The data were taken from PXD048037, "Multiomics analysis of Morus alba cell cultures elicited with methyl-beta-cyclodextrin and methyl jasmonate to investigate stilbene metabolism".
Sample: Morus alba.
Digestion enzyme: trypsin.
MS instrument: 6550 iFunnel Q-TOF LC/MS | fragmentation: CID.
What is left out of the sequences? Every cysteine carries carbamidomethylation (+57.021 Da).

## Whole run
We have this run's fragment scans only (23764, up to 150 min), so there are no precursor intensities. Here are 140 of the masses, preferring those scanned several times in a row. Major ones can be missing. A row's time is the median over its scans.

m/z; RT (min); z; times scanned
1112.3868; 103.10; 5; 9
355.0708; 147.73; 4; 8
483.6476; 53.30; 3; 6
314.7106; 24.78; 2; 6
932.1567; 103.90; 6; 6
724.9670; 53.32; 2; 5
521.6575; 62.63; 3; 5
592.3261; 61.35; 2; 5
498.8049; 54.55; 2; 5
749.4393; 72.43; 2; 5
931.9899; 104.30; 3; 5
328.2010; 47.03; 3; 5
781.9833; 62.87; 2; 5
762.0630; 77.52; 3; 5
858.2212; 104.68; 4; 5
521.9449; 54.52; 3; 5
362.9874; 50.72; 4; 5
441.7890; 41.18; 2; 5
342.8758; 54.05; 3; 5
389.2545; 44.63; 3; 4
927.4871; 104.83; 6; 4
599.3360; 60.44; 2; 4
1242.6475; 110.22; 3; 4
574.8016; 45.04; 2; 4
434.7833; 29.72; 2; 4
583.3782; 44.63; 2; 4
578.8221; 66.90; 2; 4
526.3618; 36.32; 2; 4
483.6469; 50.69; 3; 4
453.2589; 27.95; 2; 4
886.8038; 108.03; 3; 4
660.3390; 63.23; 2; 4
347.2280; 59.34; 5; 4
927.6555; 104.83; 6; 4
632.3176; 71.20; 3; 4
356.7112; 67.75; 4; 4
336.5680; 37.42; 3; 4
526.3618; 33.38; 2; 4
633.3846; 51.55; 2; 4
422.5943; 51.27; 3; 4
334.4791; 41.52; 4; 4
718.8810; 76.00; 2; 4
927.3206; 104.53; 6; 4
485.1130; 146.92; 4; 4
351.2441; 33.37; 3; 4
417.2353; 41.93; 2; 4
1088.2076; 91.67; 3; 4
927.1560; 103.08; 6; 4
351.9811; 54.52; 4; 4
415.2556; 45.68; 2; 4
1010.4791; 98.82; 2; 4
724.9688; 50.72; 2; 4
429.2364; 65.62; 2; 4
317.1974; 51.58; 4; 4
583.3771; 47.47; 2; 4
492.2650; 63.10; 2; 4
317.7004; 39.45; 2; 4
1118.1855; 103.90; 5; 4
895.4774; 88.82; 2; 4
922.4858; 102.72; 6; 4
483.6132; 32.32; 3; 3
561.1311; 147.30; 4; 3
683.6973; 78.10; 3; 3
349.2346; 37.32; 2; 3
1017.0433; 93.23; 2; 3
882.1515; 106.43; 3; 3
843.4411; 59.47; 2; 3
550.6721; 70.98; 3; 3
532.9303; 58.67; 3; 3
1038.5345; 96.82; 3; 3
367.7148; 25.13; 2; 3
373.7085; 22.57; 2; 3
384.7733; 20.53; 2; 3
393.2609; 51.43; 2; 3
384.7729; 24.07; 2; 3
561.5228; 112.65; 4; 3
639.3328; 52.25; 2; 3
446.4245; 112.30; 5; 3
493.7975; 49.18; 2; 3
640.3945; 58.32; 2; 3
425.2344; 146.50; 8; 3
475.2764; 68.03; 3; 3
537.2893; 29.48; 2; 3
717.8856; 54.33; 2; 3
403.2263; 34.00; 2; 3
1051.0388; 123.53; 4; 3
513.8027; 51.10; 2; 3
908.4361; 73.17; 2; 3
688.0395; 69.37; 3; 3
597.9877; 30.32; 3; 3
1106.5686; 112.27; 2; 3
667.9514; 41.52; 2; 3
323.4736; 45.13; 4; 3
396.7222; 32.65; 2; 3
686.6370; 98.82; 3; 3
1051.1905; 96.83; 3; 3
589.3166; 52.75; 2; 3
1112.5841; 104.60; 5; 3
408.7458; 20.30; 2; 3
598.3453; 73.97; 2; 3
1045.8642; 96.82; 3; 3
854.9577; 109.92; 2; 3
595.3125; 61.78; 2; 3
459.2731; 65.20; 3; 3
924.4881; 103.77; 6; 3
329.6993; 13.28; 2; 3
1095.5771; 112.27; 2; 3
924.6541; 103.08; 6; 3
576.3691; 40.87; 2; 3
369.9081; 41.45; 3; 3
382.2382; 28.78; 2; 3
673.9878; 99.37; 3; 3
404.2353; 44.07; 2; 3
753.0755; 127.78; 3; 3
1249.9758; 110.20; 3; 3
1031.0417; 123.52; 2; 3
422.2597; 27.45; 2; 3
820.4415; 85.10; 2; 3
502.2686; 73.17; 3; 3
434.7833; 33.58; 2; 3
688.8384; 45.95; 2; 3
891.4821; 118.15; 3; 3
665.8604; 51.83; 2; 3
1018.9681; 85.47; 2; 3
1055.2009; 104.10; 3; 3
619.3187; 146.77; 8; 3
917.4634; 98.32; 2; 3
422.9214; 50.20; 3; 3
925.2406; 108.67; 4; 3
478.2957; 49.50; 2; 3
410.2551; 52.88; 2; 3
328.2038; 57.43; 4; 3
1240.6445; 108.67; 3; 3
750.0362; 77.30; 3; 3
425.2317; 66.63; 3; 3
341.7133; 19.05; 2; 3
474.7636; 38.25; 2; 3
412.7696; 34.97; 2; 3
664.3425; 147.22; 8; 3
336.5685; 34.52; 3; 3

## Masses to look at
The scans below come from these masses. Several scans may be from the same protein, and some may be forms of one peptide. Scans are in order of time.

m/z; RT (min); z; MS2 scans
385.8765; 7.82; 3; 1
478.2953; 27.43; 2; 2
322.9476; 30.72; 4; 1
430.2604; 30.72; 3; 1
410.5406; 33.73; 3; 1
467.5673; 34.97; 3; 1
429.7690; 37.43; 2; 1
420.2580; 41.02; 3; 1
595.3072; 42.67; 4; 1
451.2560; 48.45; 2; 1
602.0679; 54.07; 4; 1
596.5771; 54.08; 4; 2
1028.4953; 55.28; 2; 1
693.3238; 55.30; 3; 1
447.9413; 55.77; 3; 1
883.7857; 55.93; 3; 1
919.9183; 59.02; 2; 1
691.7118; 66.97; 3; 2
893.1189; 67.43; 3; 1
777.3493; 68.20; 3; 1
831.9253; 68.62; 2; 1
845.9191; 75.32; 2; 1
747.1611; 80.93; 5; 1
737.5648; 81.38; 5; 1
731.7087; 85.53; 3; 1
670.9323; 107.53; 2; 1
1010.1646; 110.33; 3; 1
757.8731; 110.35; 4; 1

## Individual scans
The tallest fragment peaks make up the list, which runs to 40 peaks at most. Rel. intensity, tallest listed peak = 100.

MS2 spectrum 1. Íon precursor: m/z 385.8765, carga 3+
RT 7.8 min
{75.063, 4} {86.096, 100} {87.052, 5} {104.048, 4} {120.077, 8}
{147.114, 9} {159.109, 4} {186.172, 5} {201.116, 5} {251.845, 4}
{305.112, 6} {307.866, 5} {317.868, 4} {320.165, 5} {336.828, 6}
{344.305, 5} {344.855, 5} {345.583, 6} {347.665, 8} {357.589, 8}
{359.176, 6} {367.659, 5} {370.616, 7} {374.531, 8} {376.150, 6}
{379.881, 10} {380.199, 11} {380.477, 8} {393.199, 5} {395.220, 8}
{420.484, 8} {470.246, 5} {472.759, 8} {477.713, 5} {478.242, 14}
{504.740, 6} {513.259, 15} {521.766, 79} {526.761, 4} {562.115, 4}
Identified fragments: 147.11 (y1 +K), 478.24 (y9²⁺), 521.77 (y10²⁺ +S), 347.67 (b7²⁺), 513.26 (y10-NH3²⁺), 380.20 (p-NH3³⁺), 86.10 (L/I immonium)
Suggested sequence: ISNHGGQTLTK
Probability correct: 90%
Other possibilities: n/a
Source protein: ER membrane protein complex subunit 10 (L484_005580, W9S3W5, Morus notabilis)

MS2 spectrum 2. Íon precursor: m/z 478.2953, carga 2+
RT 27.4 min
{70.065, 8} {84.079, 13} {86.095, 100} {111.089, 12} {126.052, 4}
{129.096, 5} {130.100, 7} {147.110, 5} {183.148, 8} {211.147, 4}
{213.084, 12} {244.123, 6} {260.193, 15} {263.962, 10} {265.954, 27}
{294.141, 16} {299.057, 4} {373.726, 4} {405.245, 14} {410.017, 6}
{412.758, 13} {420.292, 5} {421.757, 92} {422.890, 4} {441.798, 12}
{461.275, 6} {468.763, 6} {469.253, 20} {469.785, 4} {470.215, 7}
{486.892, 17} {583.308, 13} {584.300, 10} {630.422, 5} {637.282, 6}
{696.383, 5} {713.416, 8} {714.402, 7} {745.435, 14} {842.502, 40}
Identified fragments: 260.19 (y2 +LK), 630.42 (y5 +KEI), 745.44 (y6 +D), 842.50 (y7 +P), 421.76 (y7²⁺), 211.15 (b2 +IP), 583.31 (b5 +DKE), 696.38 (b6 +I), 405.25 (b7²⁺ +L), 183.15 (a2), 469.79 (p-NH3²⁺), 70.07 (P immonium), 86.10 (L/I immonium)
Suggested sequence: IPDKEILK
Probability correct: 98%
Other possibilities: n/a
Source protein: S-adenosylmethionine synthase (L484_025140, W9RAW2, Morus notabilis)

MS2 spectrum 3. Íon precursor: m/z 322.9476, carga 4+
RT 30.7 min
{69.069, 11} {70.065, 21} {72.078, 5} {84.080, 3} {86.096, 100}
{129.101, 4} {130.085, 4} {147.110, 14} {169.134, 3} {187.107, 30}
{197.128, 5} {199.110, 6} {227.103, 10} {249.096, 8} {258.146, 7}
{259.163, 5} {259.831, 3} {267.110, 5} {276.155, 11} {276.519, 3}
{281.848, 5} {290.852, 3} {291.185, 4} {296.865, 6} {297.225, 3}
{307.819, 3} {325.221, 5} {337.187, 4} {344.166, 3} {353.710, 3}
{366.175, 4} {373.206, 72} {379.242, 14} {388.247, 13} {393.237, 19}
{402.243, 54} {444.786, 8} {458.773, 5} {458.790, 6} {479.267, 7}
Identified fragments: 147.11 (y1 +K), 276.16 (y2 +E), 373.21 (y3 +P), 187.11 (y3²⁺), 267.11 (b2 +EH), 366.18 (b3 +V), 479.27 (b4 +I), 402.24 (b7²⁺ +KPV), 458.79 (b8²⁺ +I), 129.10 (y1-H2O), 130.09 (y1-NH3), 258.15 (y2-H2O), 249.10 (b2-H2O), 393.24 (b7-H2O²⁺), 169.13 (int PV-CO), 197.13 (int PV), 227.10 (int PE), 325.22 (int KPV), 70.07 (P immonium), 72.08 (V immonium), 84.08 (K-NH3 immonium), 86.10 (L/I immonium)
Suggested sequence: EHVIKPVIPEK
Probability correct: 99%
Other possibilities: n/a
Source protein: S-adenosylmethionine synthase (L484_025140, W9RAW2, Morus notabilis)

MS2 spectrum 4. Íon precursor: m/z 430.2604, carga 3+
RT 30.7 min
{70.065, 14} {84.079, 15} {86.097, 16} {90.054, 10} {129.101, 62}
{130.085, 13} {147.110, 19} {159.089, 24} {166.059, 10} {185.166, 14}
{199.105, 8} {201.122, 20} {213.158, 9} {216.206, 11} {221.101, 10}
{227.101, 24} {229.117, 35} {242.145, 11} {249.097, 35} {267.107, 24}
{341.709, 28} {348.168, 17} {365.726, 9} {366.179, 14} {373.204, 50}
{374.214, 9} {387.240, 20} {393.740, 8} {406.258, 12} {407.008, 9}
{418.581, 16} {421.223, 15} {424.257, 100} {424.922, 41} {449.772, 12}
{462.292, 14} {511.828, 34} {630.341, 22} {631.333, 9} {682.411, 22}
Same neutral mass as scan 3, at another charge and at about the same time. The peaks in common include scan 3's b2, b3, y1 and y3.
Identified fragments: 147.11 (y1 +K), 373.20 (y3 +PE), 682.41 (y6 +PVI), 341.71 (y6²⁺), 462.29 (y8²⁺ +IK), 511.83 (y9²⁺ +V), 387.24 (y10³⁺ +H), 267.11 (b2 +EH), 366.18 (b3 +V), 129.10 (y1-H2O), 130.09 (y1-NH3), 249.10 (b2-H2O), 348.17 (b3-H2O), 449.77 (b8-H2O²⁺), 424.26 (p-H2O³⁺), 199.11 (int PE-CO), 213.16 (int VI), 227.10 (int PE), 70.07 (P immonium), 84.08 (K-NH3 immonium), 86.10 (L/I immonium)
Suggested sequence: EHVIKPVIPEK
Probability correct: 99%
Other possibilities: n/a
Source protein: S-adenosylmethionine synthase (L484_025140, W9RAW2, Morus notabilis)

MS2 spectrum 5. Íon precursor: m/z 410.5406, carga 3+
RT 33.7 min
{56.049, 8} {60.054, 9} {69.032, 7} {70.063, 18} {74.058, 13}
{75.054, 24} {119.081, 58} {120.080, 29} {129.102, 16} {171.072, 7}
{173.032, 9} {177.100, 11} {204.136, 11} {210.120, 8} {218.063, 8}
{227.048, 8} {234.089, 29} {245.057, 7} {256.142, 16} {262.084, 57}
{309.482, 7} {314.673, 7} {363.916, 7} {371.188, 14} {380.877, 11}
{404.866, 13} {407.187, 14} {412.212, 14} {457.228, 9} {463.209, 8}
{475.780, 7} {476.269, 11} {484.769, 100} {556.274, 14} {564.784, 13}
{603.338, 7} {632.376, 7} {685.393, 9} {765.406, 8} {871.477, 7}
Identified fragments: 204.14 (y2 +GK), 685.39 (y6), 871.48 (y7 +W), 484.77 (y8²⁺ +P), 564.78 (y9²⁺ +C), 262.08 (b2 +TC), 129.10 (y1-H2O), 556.27 (y9-NH3²⁺), 234.09 (a2), 404.87 (p-NH3³⁺), 765.41 (int PWLRPD), 70.06 (P immonium)
Suggested sequence: TCPWLRPDGK
Probability correct: 99%
Other possibilities: n/a
Source protein: S-adenosylmethionine synthase (L484_025140, W9RAW2, Morus notabilis)

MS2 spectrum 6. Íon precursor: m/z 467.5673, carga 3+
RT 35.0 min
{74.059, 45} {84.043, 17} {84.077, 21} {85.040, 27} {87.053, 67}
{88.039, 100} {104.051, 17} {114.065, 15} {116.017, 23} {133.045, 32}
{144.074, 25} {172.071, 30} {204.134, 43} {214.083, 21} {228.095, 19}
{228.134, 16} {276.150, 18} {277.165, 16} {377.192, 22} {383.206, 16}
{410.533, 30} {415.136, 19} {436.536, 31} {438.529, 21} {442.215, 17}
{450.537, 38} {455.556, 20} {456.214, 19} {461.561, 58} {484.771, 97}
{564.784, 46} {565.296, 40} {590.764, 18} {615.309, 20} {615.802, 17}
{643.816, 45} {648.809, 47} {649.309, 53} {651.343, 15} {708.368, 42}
Relative to scan 5, this peptide measures about 171.08 Da heavier. Recurring here: that scan's y2, y8²⁺ and y9²⁺.
Identified fragments: 74.06 (y1²⁺ +K), 204.13 (y2 +G), 484.77 (y8²⁺), 564.78 (y9²⁺ +C), 615.31 (y10²⁺ +T), 643.82 (y11²⁺ +G), 172.07 (b2 +NG), 415.14 (b4-H2O), 590.76 (b10-NH3²⁺), 461.56 (p-H2O³⁺), 88.04 (D immonium)
Suggested sequence: NGTCPWLRPDGK
Probability correct: 90%
Other possibilities: n/a
Source protein: S-adenosylmethionine synthase (L484_025140, W9RAW2, Morus notabilis)

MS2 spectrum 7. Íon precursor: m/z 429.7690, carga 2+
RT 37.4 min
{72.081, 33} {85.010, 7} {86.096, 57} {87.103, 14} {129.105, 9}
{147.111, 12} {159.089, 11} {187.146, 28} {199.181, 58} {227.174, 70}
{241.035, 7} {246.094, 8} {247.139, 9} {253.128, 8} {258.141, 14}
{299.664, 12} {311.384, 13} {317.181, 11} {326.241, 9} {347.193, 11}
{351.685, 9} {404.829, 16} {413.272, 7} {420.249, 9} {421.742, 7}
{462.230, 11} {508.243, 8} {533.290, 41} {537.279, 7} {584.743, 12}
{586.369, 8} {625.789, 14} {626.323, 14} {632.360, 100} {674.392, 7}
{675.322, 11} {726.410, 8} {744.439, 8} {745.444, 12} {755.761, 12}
Identified fragments: 147.11 (y1 +K), 347.19 (y3 +AE), 533.29 (y5 +SV), 632.36 (y6 +V), 745.44 (y7 +L), 227.17 (b2 +LL), 326.24 (b3 +V), 413.27 (b4 +S), 258.14 (y2-H2O), 199.18 (a2), 72.08 (V immonium), 86.10 (L/I immonium)
Suggested sequence: LLVSVAEK
Probability correct: 99%
Other possibilities: n/a
Source protein: Putative carboxylesterase 2 (L484_000582, W9T229, Morus notabilis)

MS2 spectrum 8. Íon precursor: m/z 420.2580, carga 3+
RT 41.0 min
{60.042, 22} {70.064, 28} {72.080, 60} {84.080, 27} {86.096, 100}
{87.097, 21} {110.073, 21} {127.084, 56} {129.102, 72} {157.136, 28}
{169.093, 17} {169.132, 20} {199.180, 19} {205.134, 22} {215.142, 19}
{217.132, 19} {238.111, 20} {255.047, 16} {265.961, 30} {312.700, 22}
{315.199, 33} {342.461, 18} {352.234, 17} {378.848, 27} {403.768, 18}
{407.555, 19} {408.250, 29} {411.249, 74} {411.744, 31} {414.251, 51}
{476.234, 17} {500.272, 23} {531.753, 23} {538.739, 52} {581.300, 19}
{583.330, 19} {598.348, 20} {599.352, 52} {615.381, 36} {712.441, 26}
Identified fragments: -
Suggested sequence: unidentified

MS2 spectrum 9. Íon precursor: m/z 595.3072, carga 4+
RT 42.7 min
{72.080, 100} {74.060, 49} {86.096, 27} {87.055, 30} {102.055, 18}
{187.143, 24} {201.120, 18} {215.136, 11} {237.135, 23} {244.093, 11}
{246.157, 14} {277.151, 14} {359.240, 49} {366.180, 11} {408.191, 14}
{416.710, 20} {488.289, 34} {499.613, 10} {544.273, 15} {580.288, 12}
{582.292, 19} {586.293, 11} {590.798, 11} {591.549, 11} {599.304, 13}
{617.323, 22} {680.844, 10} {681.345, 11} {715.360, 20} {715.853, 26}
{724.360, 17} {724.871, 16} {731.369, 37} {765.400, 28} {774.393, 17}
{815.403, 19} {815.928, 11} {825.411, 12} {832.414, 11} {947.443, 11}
Identified fragments: -
Suggested sequence: no reliable match

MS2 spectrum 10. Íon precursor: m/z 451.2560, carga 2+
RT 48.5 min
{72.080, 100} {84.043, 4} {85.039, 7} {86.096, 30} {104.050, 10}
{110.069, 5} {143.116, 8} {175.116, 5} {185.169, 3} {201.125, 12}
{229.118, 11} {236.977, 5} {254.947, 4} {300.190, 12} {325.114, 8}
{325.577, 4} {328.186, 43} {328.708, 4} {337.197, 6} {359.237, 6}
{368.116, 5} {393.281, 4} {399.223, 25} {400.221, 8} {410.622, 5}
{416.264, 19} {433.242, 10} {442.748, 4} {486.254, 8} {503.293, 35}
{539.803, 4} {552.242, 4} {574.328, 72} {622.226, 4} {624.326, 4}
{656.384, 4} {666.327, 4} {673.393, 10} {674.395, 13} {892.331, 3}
Identified fragments: 175.12 (y1 +R), 359.24 (y3 +LA), 416.26 (y4 +G), 503.29 (y5 +S), 574.33 (y6 +A), 673.39 (y7 +V), 229.12 (b2 +(fo)-SI), 328.19 (b3 +V), 399.22 (b4 +A), 486.25 (b5 +S), 201.13 (a2), 300.19 (a3), 442.75 (p-NH3²⁺), 72.08 (V immonium), 86.10 (L/I immonium)
Suggested sequence: (fo)-SIVASGLAR
Probability correct: 90%
Other possibilities: n/a
Source protein: S-adenosylmethionine synthase (L484_025140, W9RAW2, Morus notabilis)

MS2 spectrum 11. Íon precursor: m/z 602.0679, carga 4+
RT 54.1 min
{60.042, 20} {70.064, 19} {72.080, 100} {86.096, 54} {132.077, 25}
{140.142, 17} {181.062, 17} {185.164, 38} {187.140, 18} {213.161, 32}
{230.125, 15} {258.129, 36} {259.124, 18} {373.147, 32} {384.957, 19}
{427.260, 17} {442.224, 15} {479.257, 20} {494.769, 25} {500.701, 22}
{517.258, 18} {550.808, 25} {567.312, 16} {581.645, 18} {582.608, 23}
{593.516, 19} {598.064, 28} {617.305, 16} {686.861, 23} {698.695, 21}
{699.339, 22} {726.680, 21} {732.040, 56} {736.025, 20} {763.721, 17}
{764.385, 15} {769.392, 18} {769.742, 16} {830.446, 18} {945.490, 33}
Identified fragments: -
Suggested sequence: no confident match

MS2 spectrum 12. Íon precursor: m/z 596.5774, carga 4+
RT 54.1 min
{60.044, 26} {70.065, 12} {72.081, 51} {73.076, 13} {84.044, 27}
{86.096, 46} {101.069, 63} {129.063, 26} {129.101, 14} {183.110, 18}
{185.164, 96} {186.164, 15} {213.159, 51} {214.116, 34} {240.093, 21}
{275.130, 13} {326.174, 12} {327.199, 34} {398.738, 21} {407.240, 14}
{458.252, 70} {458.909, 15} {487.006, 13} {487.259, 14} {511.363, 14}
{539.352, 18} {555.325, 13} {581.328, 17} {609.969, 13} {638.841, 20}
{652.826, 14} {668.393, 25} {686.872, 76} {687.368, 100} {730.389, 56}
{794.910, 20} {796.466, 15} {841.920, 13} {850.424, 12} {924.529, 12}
Identified fragments: 555.33 (y5), 686.87 (y13²⁺), 458.25 (y13³⁺), 730.39 (y14²⁺ +S), 487.26 (y14³⁺), 213.16 (b2 +VL), 539.35 (b5 +VNI), 668.39 (b6 +E), 796.47 (b7 +Q), 924.53 (b8 +Q), 129.10 (y1-H2O), 185.16 (a2), 511.36 (a5), 326.17 (int PDI), 60.04 (S immonium), 70.07 (P immonium), 72.08 (V immonium), 84.04 (E-H2O immonium), 86.10 (L/I immonium), 687.37 (y13²⁺ iso1)
Suggested sequence: VLVNIEQQSPDIAQGVHGHLTK
Probability correct: 90%
Other possibilities: n/a
Source protein: S-adenosylmethionine synthase (L484_025140, W9RAW2, Morus notabilis)

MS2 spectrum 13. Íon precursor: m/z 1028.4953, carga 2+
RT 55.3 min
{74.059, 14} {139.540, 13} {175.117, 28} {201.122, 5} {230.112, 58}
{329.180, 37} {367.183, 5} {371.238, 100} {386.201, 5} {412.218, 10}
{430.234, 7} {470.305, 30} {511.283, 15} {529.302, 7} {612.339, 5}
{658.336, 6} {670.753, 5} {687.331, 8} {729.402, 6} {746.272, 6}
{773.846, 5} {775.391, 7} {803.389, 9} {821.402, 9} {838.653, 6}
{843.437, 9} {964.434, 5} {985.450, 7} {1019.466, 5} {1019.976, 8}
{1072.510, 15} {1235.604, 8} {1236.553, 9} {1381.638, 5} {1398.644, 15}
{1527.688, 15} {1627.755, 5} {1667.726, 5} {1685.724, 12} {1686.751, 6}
Identified fragments: 175.12 (y1 +R), 371.24 (y3 +PV), 470.31 (y4 +V), 729.40 (y7 +GAM), 843.44 (y8 +N), 1072.51 (y10 +ND), 1398.64 (y12 +YY), 1527.69 (y13 +E), 230.11 (b2 +TQ), 329.18 (b3 +V), 430.23 (b4 +T), 529.30 (b5 +V), 658.34 (b6 +E), 821.40 (b7 +Y), 1685.72 (b15), 1381.64 (y12-NH3), 412.22 (b4-H2O), 511.28 (b5-H2O), 803.39 (b7-H2O), 1667.73 (b15-H2O), 74.06 (a1), 1019.47 (p-H2O²⁺), 1019.98 (p-NH3²⁺), 201.12 (int VT)
Suggested sequence: TQVTVEYYNDNGAMVPVR
Probability correct: 99%
Other possibilities: n/a
Source protein: S-adenosylmethionine synthase (L484_025140, W9RAW2, Morus notabilis)

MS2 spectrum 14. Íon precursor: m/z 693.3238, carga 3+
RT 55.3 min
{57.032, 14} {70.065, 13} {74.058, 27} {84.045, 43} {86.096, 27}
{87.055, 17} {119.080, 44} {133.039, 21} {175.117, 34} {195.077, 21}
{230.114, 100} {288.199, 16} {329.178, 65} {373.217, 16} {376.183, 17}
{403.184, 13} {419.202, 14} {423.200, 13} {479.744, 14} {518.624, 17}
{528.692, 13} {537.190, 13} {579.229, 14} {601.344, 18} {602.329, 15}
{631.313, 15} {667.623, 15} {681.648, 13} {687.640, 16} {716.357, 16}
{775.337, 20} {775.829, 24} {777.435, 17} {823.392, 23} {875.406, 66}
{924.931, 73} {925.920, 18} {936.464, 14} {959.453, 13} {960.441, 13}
Identified fragments: -
Suggested sequence: not identified

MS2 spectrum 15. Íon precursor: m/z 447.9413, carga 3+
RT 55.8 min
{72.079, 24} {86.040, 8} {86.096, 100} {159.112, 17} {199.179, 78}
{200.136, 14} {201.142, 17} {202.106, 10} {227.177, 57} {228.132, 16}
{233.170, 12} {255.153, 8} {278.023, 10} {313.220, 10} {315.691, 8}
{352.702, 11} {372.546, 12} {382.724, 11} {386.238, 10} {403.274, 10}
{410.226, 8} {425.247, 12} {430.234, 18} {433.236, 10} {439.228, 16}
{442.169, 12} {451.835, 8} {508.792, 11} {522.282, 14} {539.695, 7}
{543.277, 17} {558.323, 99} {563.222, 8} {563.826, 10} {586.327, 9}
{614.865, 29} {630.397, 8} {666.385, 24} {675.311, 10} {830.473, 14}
Relative to scan 7, the neutral mass is about 483.28 Da heavier. Recurring here: that scan's b2. Moved by the same mass: scan 7's y1 to 630.40 (y5 here), y3 to 830.47 (y7 here).
Identified fragments: 630.40 (y5), 830.47 (y7 +AE), 508.79 (y9²⁺ +SV), 558.32 (y10²⁺ +V), 614.87 (y11²⁺ +L), 227.18 (b2 +LL), 199.18 (a2), 72.08 (V immonium), 86.10 (L/I immonium)
Suggested sequence: LLVSVAEKDVLR
Probability correct: 90%
Other possibilities: n/a
Source protein: Putative carboxylesterase 2 (L484_000582, W9T229, Morus notabilis)

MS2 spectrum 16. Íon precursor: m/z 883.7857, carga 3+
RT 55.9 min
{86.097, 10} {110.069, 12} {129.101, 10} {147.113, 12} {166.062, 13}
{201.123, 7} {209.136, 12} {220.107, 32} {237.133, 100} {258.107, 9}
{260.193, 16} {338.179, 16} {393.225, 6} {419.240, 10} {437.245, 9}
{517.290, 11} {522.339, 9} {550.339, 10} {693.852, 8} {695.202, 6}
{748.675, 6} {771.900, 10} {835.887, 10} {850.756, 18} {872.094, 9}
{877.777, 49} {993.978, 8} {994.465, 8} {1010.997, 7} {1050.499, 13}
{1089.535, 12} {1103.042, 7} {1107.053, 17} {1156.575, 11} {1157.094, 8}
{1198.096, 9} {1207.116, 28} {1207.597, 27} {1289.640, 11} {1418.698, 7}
Identified fragments: 147.11 (y1 +K), 260.19 (y2 +L), 517.29 (y5 +AAD), 1089.54 (y10), 1289.64 (y12 +TV), 1418.70 (y13 +E), 835.89 (y15²⁺ +HD), 993.98 (y18²⁺ +STQ), 1050.50 (y19²⁺ +I), 1107.05 (y20²⁺ +L), 1156.58 (y21²⁺ +V), 1207.12 (y22²⁺ +T), 850.76 (y23³⁺ +H), 237.13 (b2 +VH), 338.18 (b3 +T), 437.25 (b4 +V), 550.34 (b5 +L), 129.10 (y1-H2O), 1198.10 (y22-H2O²⁺), 419.24 (b4-H2O), 771.90 (b14-H2O²⁺), 209.14 (a2), 522.34 (a5), 877.78 (p-H2O³⁺), 201.12 (int TV), 258.11 (int AAD), 86.10 (L/I immonium), 110.07 (H immonium)
Suggested sequence: VHTVLISTQHDETVTNDEIAADLK
Probability correct: 99%
Other possibilities: n/a
Source protein: S-adenosylmethionine synthase (L484_025140, W9RAW2, Morus notabilis)

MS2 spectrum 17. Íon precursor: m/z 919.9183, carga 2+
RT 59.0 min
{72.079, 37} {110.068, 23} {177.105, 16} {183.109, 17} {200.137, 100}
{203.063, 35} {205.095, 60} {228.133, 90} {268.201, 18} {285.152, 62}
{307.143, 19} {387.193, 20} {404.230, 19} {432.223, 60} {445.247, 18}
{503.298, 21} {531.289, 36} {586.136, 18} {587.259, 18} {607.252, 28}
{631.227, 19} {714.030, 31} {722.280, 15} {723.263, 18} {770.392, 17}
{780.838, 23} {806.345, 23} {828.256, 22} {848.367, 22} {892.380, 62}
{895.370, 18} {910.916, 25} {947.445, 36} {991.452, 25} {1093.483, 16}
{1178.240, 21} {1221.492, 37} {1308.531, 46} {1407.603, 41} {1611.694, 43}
Identified fragments: 307.14 (y2 +CK), 607.25 (y5 +ADN), 722.28 (y6 +D), 892.38 (y8 +GL), 991.45 (y9 +V), 1221.49 (y11 +DD), 1308.53 (y12 +S), 1407.60 (y13 +V), 1611.69 (y15 +GF), 806.35 (y15²⁺), 228.13 (b2 +NI), 285.15 (b3 +G), 432.22 (b4 +F), 531.29 (b5 +V), 848.37 (b8 +SDD), 947.45 (b9 +V), 200.14 (a2), 404.23 (a4), 503.30 (a5), 910.92 (p-H2O²⁺), 205.10 (int GF), 72.08 (V immonium)
Suggested sequence: NIGFVSDDVGLDADNCK
Probability correct: 99%
Other possibilities: n/a
Source protein: a variant or close relative of S-adenosylmethionine synthase (L484_025140, W9RAW2, Morus notabilis)

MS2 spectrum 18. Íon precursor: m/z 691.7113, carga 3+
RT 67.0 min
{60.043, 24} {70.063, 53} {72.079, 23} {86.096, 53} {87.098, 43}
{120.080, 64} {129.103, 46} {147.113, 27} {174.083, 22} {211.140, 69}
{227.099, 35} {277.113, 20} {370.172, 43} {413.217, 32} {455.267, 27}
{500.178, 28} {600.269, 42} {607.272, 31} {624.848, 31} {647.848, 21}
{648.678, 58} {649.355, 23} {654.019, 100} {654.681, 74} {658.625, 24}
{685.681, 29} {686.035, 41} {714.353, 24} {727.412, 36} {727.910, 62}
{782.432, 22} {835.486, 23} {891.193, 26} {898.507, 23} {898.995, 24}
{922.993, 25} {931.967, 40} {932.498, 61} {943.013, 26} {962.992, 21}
Identified fragments: 147.11 (y1 +K), 624.85 (y11²⁺), 654.02 (y18³⁺), 211.14 (b2 +LP), 647.85 (b12²⁺), 129.10 (y1-H2O), 922.99 (y17-H2O²⁺), 686.04 (p-NH3³⁺), 70.06 (P immonium), 72.08 (V immonium), 86.10 (L/I immonium), 120.08 (F immonium)
Suggested sequence: LPSNVLNSPEKDFVISSVK
Probability correct: 60%
Other possibilities: n/a
Source protein: ER membrane protein complex subunit 10 (L484_005580, W9S3W5, Morus notabilis), if the peptide is right

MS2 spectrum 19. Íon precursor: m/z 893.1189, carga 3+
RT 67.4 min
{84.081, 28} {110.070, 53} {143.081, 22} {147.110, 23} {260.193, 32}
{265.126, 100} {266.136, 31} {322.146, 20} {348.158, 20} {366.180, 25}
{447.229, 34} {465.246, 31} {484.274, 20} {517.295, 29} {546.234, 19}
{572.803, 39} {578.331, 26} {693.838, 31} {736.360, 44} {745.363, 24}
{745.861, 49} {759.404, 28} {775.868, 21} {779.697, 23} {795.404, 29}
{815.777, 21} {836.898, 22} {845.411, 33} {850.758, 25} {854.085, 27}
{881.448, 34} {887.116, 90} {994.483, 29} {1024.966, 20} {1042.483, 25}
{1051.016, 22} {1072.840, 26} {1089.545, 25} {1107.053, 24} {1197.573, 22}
Identified fragments: 147.11 (y1 +K), 260.19 (y2 +L), 517.30 (y5 +AAD), 1089.55 (y10), 1107.05 (y20²⁺), 850.76 (y23³⁺ +HTV), 265.13 (b2 +(fo)-VH), 366.18 (b3 +T), 465.25 (b4 +V), 578.33 (b5 +L), 572.80 (b10²⁺), 745.36 (b13²⁺ +DET), 845.41 (b15²⁺ +VT), 348.16 (b3-H2O), 447.23 (b4-H2O), 736.36 (b13-H2O²⁺), 836.90 (b15-NH3²⁺), 887.12 (p-H2O³⁺), 143.08 (int AA), 84.08 (K-NH3 immonium), 110.07 (H immonium)
Suggested sequence: (fo)-VHTVLISTQHDETVTNDEIAADLK
Probability correct: 35%
Other possibilities: n/a
Source protein: S-adenosylmethionine synthase (L484_025140, W9RAW2, Morus notabilis), if the peptide is right

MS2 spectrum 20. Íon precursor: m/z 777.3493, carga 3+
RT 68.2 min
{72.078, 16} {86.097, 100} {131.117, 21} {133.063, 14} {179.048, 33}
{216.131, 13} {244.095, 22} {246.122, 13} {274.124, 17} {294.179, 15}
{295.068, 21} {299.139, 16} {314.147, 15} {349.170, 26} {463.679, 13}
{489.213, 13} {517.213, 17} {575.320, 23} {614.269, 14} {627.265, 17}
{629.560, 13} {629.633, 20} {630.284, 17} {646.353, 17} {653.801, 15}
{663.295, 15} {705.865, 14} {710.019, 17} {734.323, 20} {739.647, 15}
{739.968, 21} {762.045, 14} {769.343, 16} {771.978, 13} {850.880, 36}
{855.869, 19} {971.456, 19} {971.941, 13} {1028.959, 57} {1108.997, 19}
Identified fragments: 349.17 (y3 +DSK), 663.30 (y6 +QDA), 734.32 (y7 +A), 850.88 (y16²⁺), 971.46 (y18²⁺ +QI), 1028.96 (y19²⁺ +D), 739.65 (y20³⁺ +C), 274.12 (b2 +LC), 517.21 (b4 +DQ), 630.28 (b5 +I), 216.13 (y2-H2O), 489.21 (a4), 244.10 (int DQ), 72.08 (V immonium), 86.10 (L/I immonium)
Suggested sequence: LCDQISDAVLDACLAQDADSK + a sodium ion in place of a proton (+21.982 Da) (site open)
Probability correct: 40%
Other possibilities: n/a
Source protein: S-adenosylmethionine synthase (L484_025140, W9RAW2, Morus notabilis), if the peptide is right

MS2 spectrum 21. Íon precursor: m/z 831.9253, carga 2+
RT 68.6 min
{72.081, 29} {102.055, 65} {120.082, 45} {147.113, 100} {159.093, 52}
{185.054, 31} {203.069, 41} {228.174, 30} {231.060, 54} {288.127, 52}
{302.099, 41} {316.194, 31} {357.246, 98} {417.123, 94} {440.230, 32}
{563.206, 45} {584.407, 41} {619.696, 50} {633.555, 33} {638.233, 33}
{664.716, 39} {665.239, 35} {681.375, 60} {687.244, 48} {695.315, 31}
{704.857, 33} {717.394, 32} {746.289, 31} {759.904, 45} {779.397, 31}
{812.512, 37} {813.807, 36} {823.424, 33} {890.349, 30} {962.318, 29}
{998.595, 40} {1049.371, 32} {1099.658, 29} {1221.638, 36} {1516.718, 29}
Identified fragments: 147.11 (y1 +K), 357.25 (y3 +PL), 584.41 (y5 +VK), 812.51 (y7 +EV), 998.60 (y8 +W), 1099.66 (y9 +T), 681.38 (y11²⁺ +DF), 231.06 (b2 +DD), 302.10 (b3 +A), 417.12 (b4 +D), 665.24 (b6 +FT), 1516.72 (b13), 203.07 (a2), 72.08 (V immonium), 102.06 (E immonium), 120.08 (F immonium), 159.09 (W immonium)
Suggested sequence: DDADFTWEVVKPLK
Probability correct: 99%
Other possibilities: n/a
Source protein: S-adenosylmethionine synthase (L484_025140, W9RAW2, Morus notabilis)

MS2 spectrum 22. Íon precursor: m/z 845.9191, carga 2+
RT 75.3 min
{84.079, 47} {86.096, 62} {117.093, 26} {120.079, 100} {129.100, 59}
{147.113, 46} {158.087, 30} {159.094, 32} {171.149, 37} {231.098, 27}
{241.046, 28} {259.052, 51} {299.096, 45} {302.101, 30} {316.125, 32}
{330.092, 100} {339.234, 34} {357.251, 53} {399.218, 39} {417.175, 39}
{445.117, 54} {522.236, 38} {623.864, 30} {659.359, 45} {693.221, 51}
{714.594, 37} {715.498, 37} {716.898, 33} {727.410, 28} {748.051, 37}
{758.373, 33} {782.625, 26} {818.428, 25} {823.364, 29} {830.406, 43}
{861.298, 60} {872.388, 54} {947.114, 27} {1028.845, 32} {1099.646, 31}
Identified fragments: 147.11 (y1 +K), 357.25 (y3 +PL), 1099.65 (y9), 623.86 (y10²⁺ +F), 716.90 (y12²⁺ +AD), 259.05 (b2 +(fo)-DD), 330.09 (b3 +A), 445.12 (b4 +D), 241.05 (b2-H2O), 861.30 (b7-H2O), 302.10 (a3), 417.18 (int TWE), 86.10 (L/I immonium), 120.08 (F immonium), 159.09 (W immonium)
Suggested sequence: (fo)-DDADFTWEVVKPLK
Probability correct: 35%
Other possibilities: n/a
Source protein: S-adenosylmethionine synthase (L484_025140, W9RAW2, Morus notabilis), if the peptide is right

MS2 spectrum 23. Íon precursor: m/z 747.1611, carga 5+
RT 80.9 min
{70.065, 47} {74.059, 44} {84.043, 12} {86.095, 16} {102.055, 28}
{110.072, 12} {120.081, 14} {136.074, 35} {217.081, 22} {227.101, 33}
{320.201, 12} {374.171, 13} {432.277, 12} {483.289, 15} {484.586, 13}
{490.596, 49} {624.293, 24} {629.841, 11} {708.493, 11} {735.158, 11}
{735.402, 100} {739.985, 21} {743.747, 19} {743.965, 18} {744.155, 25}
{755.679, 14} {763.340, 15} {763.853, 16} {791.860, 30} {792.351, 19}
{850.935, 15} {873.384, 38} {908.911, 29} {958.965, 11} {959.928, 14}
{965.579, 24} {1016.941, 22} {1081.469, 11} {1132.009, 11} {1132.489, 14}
Identified fragments: 74.06 (y1²⁺ +K), 432.28 (y4 +LAT), 965.58 (y9), 483.29 (y9²⁺), 735.40 (y13²⁺), 490.60 (y13³⁺), 624.29 (b12²⁺), 763.34 (b14²⁺ +MF), 791.86 (b15²⁺ +G), 873.38 (b16²⁺ +Y), 908.91 (b17²⁺ +A), 1016.94 (b19²⁺ +TD), 1081.47 (b20²⁺ +E), 1132.01 (b21²⁺ +T), 743.75 (p-NH3⁵⁺), 217.08 (int TD), 227.10 (int PE), 374.17 (int PEF), 70.07 (P immonium), 84.04 (E-H2O immonium), 86.10 (L/I immonium), 102.06 (E immonium), 110.07 (H immonium), 120.08 (F immonium), 136.07 (Y immonium)
Suggested sequence: RPEEIGAGDQGHMFGYATDETPEFMPLSHVLATK
Probability correct: 90%
Other possibilities: n/a
Source protein: a variant or close relative of S-adenosylmethionine synthase (L484_025140, W9RAW2, Morus notabilis)

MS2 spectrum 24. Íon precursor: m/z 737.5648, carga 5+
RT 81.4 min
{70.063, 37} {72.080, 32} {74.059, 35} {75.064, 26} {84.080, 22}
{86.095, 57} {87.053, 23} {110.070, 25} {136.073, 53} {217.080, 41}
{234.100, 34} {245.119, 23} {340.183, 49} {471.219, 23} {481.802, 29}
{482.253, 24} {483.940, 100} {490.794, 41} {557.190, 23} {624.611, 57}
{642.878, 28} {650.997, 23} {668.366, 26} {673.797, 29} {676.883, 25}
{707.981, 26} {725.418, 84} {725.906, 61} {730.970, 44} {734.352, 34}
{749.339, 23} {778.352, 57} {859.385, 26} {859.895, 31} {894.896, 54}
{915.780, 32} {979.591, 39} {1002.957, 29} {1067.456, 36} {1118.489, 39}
Identified fragments: 74.06 (y1²⁺ +K), 979.59 (y9), 676.88 (y12²⁺ +ELM), 725.42 (y13²⁺ +P), 483.94 (y13³⁺), 749.34 (b14²⁺), 859.39 (b16²⁺ +GY), 894.90 (b17²⁺ +A), 1067.46 (b20²⁺ +TDE), 668.37 (y12-NH3²⁺), 217.08 (int TD), 340.18 (int PEL), 70.06 (P immonium), 72.08 (V immonium), 84.08 (K-NH3 immonium), 86.10 (L/I immonium), 110.07 (H immonium), 136.07 (Y immonium)
Suggested sequence: KPEEIGAGDQGHMFGYATDETPELMPLTHVLATK
Probability correct: 90%
Other possibilities: n/a
Source protein: a variant or close relative of S-adenosylmethionine synthase (L484_025140, W9RAW2, Morus notabilis)

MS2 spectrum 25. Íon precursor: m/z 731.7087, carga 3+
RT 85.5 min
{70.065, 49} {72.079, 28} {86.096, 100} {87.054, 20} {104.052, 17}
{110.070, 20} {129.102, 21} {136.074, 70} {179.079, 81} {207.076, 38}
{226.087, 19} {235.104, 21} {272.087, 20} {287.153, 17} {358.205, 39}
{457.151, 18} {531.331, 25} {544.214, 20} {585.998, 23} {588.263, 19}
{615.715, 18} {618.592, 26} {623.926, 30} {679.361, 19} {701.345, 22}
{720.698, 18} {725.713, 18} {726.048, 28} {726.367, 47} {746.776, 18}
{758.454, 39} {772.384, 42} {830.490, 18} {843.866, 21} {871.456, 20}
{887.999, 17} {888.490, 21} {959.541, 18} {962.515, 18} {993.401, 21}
Identified fragments: -
Suggested sequence: not identified

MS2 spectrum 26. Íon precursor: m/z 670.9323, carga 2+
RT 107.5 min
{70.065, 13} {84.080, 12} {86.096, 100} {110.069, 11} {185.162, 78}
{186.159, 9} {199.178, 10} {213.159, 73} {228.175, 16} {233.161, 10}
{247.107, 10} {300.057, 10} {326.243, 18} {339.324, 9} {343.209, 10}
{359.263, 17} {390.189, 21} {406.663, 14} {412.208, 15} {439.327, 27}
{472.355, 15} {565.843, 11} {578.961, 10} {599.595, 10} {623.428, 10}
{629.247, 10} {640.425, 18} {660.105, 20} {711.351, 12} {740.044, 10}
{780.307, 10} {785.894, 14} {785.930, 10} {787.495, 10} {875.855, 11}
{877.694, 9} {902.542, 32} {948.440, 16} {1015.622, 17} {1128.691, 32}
Identified fragments: 359.26 (y3 +LVK), 472.36 (y4 +L), 787.50 (y7 +FPA), 902.54 (y8 +D), 1015.62 (y9 +L), 1128.69 (y10 +L), 213.16 (b2 +IV), 326.24 (b3 +L), 439.33 (b4 +L), 185.16 (a2), 70.07 (P immonium), 84.08 (K-NH3 immonium), 86.10 (L/I immonium)
Suggested sequence: IVLLDFPALLVK
Probability correct: 99%
Other possibilities: n/a
Source protein: Stress-response A/B barrel domain-containing protein (L484_008983, W9R3D6, Morus notabilis)

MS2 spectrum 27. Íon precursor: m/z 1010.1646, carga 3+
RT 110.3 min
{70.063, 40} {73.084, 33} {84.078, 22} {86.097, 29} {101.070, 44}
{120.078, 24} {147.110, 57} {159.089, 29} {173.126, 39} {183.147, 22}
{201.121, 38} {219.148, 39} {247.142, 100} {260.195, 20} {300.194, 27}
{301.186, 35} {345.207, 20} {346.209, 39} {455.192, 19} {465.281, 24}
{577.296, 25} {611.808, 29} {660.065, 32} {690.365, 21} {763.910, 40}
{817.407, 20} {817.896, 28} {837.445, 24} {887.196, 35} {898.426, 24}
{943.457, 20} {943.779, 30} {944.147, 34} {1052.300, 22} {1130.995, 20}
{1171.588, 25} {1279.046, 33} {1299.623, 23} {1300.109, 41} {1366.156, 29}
Identified fragments: 147.11 (y1 +K), 260.20 (y2 +L), 611.81 (y10²⁺), 817.41 (y14²⁺), 1299.62 (y23²⁺), 943.46 (y25³⁺ +VM), 201.12 (b2 +TV), 300.19 (b3 +V), 173.13 (a2), 70.06 (P immonium), 86.10 (L/I immonium), 101.07 (Q immonium), 159.09 (W immonium)
Suggested sequence: TVVMQSTIGDLIDPAGWAEWDKDFALK and a sodium ion in place of a proton (+21.982 Da), position not fixed by the fragments
Probability correct: 40%
Other possibilities: n/a
Source protein: Pectinesterase (L484_012896, W9S4J9, Morus notabilis), if the peptide is right

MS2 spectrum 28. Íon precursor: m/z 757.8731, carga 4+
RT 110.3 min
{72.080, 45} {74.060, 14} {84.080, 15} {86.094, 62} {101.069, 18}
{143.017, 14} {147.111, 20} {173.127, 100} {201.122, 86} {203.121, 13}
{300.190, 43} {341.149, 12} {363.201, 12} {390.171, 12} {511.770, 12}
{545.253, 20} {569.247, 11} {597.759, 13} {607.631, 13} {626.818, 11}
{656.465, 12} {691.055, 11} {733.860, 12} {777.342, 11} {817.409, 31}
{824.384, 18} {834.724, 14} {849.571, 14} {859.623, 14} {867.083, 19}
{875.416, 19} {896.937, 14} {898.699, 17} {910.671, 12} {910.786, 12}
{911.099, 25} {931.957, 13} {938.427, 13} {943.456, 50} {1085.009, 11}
Identified fragments: 147.11 (y1 +K), 74.06 (y1²⁺), 511.77 (y8²⁺), 817.41 (y14²⁺), 1085.01 (y19²⁺), 943.46 (y25³⁺), 201.12 (b2 +TV), 300.19 (b3 +V), 173.13 (a2), 72.08 (V immonium), 84.08 (K-NH3 immonium), 86.09 (L/I immonium)
Suggested sequence: TVVMQSTIGDLIDPAGWAEWDKDFALK plus a sodium ion in place of a proton (+21.982 Da), site not determined
Probability correct: 40%
Other possibilities: n/a
Source protein: Pectinesterase (L484_012896, W9S4J9, Morus notabilis), if the peptide is right

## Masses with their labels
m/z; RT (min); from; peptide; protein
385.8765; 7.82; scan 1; ISNHGGQTLTK; ER membrane protein complex subunit 10 (W9S3W5)
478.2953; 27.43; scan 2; IPDKEILK; S-adenosylmethionine synthase (W9RAW2)
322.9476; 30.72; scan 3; EHVIKPVIPEK; S-adenosylmethionine synthase (W9RAW2)
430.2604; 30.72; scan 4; EHVIKPVIPEK; S-adenosylmethionine synthase (W9RAW2)
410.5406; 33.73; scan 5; TCPWLRPDGK; S-adenosylmethionine synthase (W9RAW2)
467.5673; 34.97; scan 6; NGTCPWLRPDGK; S-adenosylmethionine synthase (W9RAW2)
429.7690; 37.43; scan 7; LLVSVAEK; Putative carboxylesterase 2 (W9T229)
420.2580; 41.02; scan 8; unknown; -
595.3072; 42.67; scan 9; unknown; -
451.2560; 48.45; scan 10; (fo)-SIVASGLAR; S-adenosylmethionine synthase (W9RAW2)
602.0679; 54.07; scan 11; unknown; -
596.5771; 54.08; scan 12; VLVNIEQQSPDIAQGVHGHLTK; S-adenosylmethionine synthase (W9RAW2)
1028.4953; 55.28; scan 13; TQVTVEYYNDNGAMVPVR; S-adenosylmethionine synthase (W9RAW2)
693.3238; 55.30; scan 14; unknown; -
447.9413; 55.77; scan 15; LLVSVAEKDVLR; Putative carboxylesterase 2 (W9T229)
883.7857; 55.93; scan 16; VHTVLISTQHDETVTNDEIAADLK; S-adenosylmethionine synthase (W9RAW2)
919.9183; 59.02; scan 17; NIGFVSDDVGLDADNCK; a variant or close relative of S-adenosylmethionine synthase (W9RAW2)
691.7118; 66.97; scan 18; LPSNVLNSPEKDFVISSVK (uncertain); ER membrane protein complex subunit 10 (W9S3W5), if the peptide is right
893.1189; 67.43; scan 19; (fo)-VHTVLISTQHDETVTNDEIAADLK (only a guess); S-adenosylmethionine synthase (W9RAW2), if the peptide is right
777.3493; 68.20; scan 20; LCDQISDAVLDACLAQDADSK, carrying a sodium ion in place of a proton (+21.982 Da) at an undetermined site (only a guess); S-adenosylmethionine synthase (W9RAW2), if the peptide is right
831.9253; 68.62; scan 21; DDADFTWEVVKPLK; S-adenosylmethionine synthase (W9RAW2)
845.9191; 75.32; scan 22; (fo)-DDADFTWEVVKPLK (only a guess); S-adenosylmethionine synthase (W9RAW2), if the peptide is right
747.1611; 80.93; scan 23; RPEEIGAGDQGHMFGYATDETPEFMPLSHVLATK; a variant or close relative of S-adenosylmethionine synthase (W9RAW2)
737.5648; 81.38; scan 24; KPEEIGAGDQGHMFGYATDETPELMPLTHVLATK; a variant or close relative of S-adenosylmethionine synthase (W9RAW2)
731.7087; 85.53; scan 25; unknown; -
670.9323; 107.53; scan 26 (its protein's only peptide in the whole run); IVLLDFPALLVK; Stress-response A/B barrel domain-containing protein (W9R3D6) (rests on one peptide)
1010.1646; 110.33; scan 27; TVVMQSTIGDLIDPAGWAEWDKDFALK plus a sodium ion in place of a proton (+21.982 Da), site not determined (only a guess); Pectinesterase (W9S4J9), if the peptide is right
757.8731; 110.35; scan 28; TVVMQSTIGDLIDPAGWAEWDKDFALK + a sodium ion in place of a proton (+21.982 Da) (site open) (only a guess); Pectinesterase (W9S4J9), if the peptide is right

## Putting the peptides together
- Scans 2, 3, 4, 5, 6, 10, 12, 13, 16, 17, 21, 23 and 24: 12 peptides of S-adenosylmethionine synthase (L484_025140, W9RAW2, Morus notabilis) or of its close relatives. Scans 19, 20 and 22 may belong here too.
- Scans 7 and 15: 2 peptides of Putative carboxylesterase 2 (L484_000582, W9T229, Morus notabilis). These scans cover residues 269-280 of its 335 residues.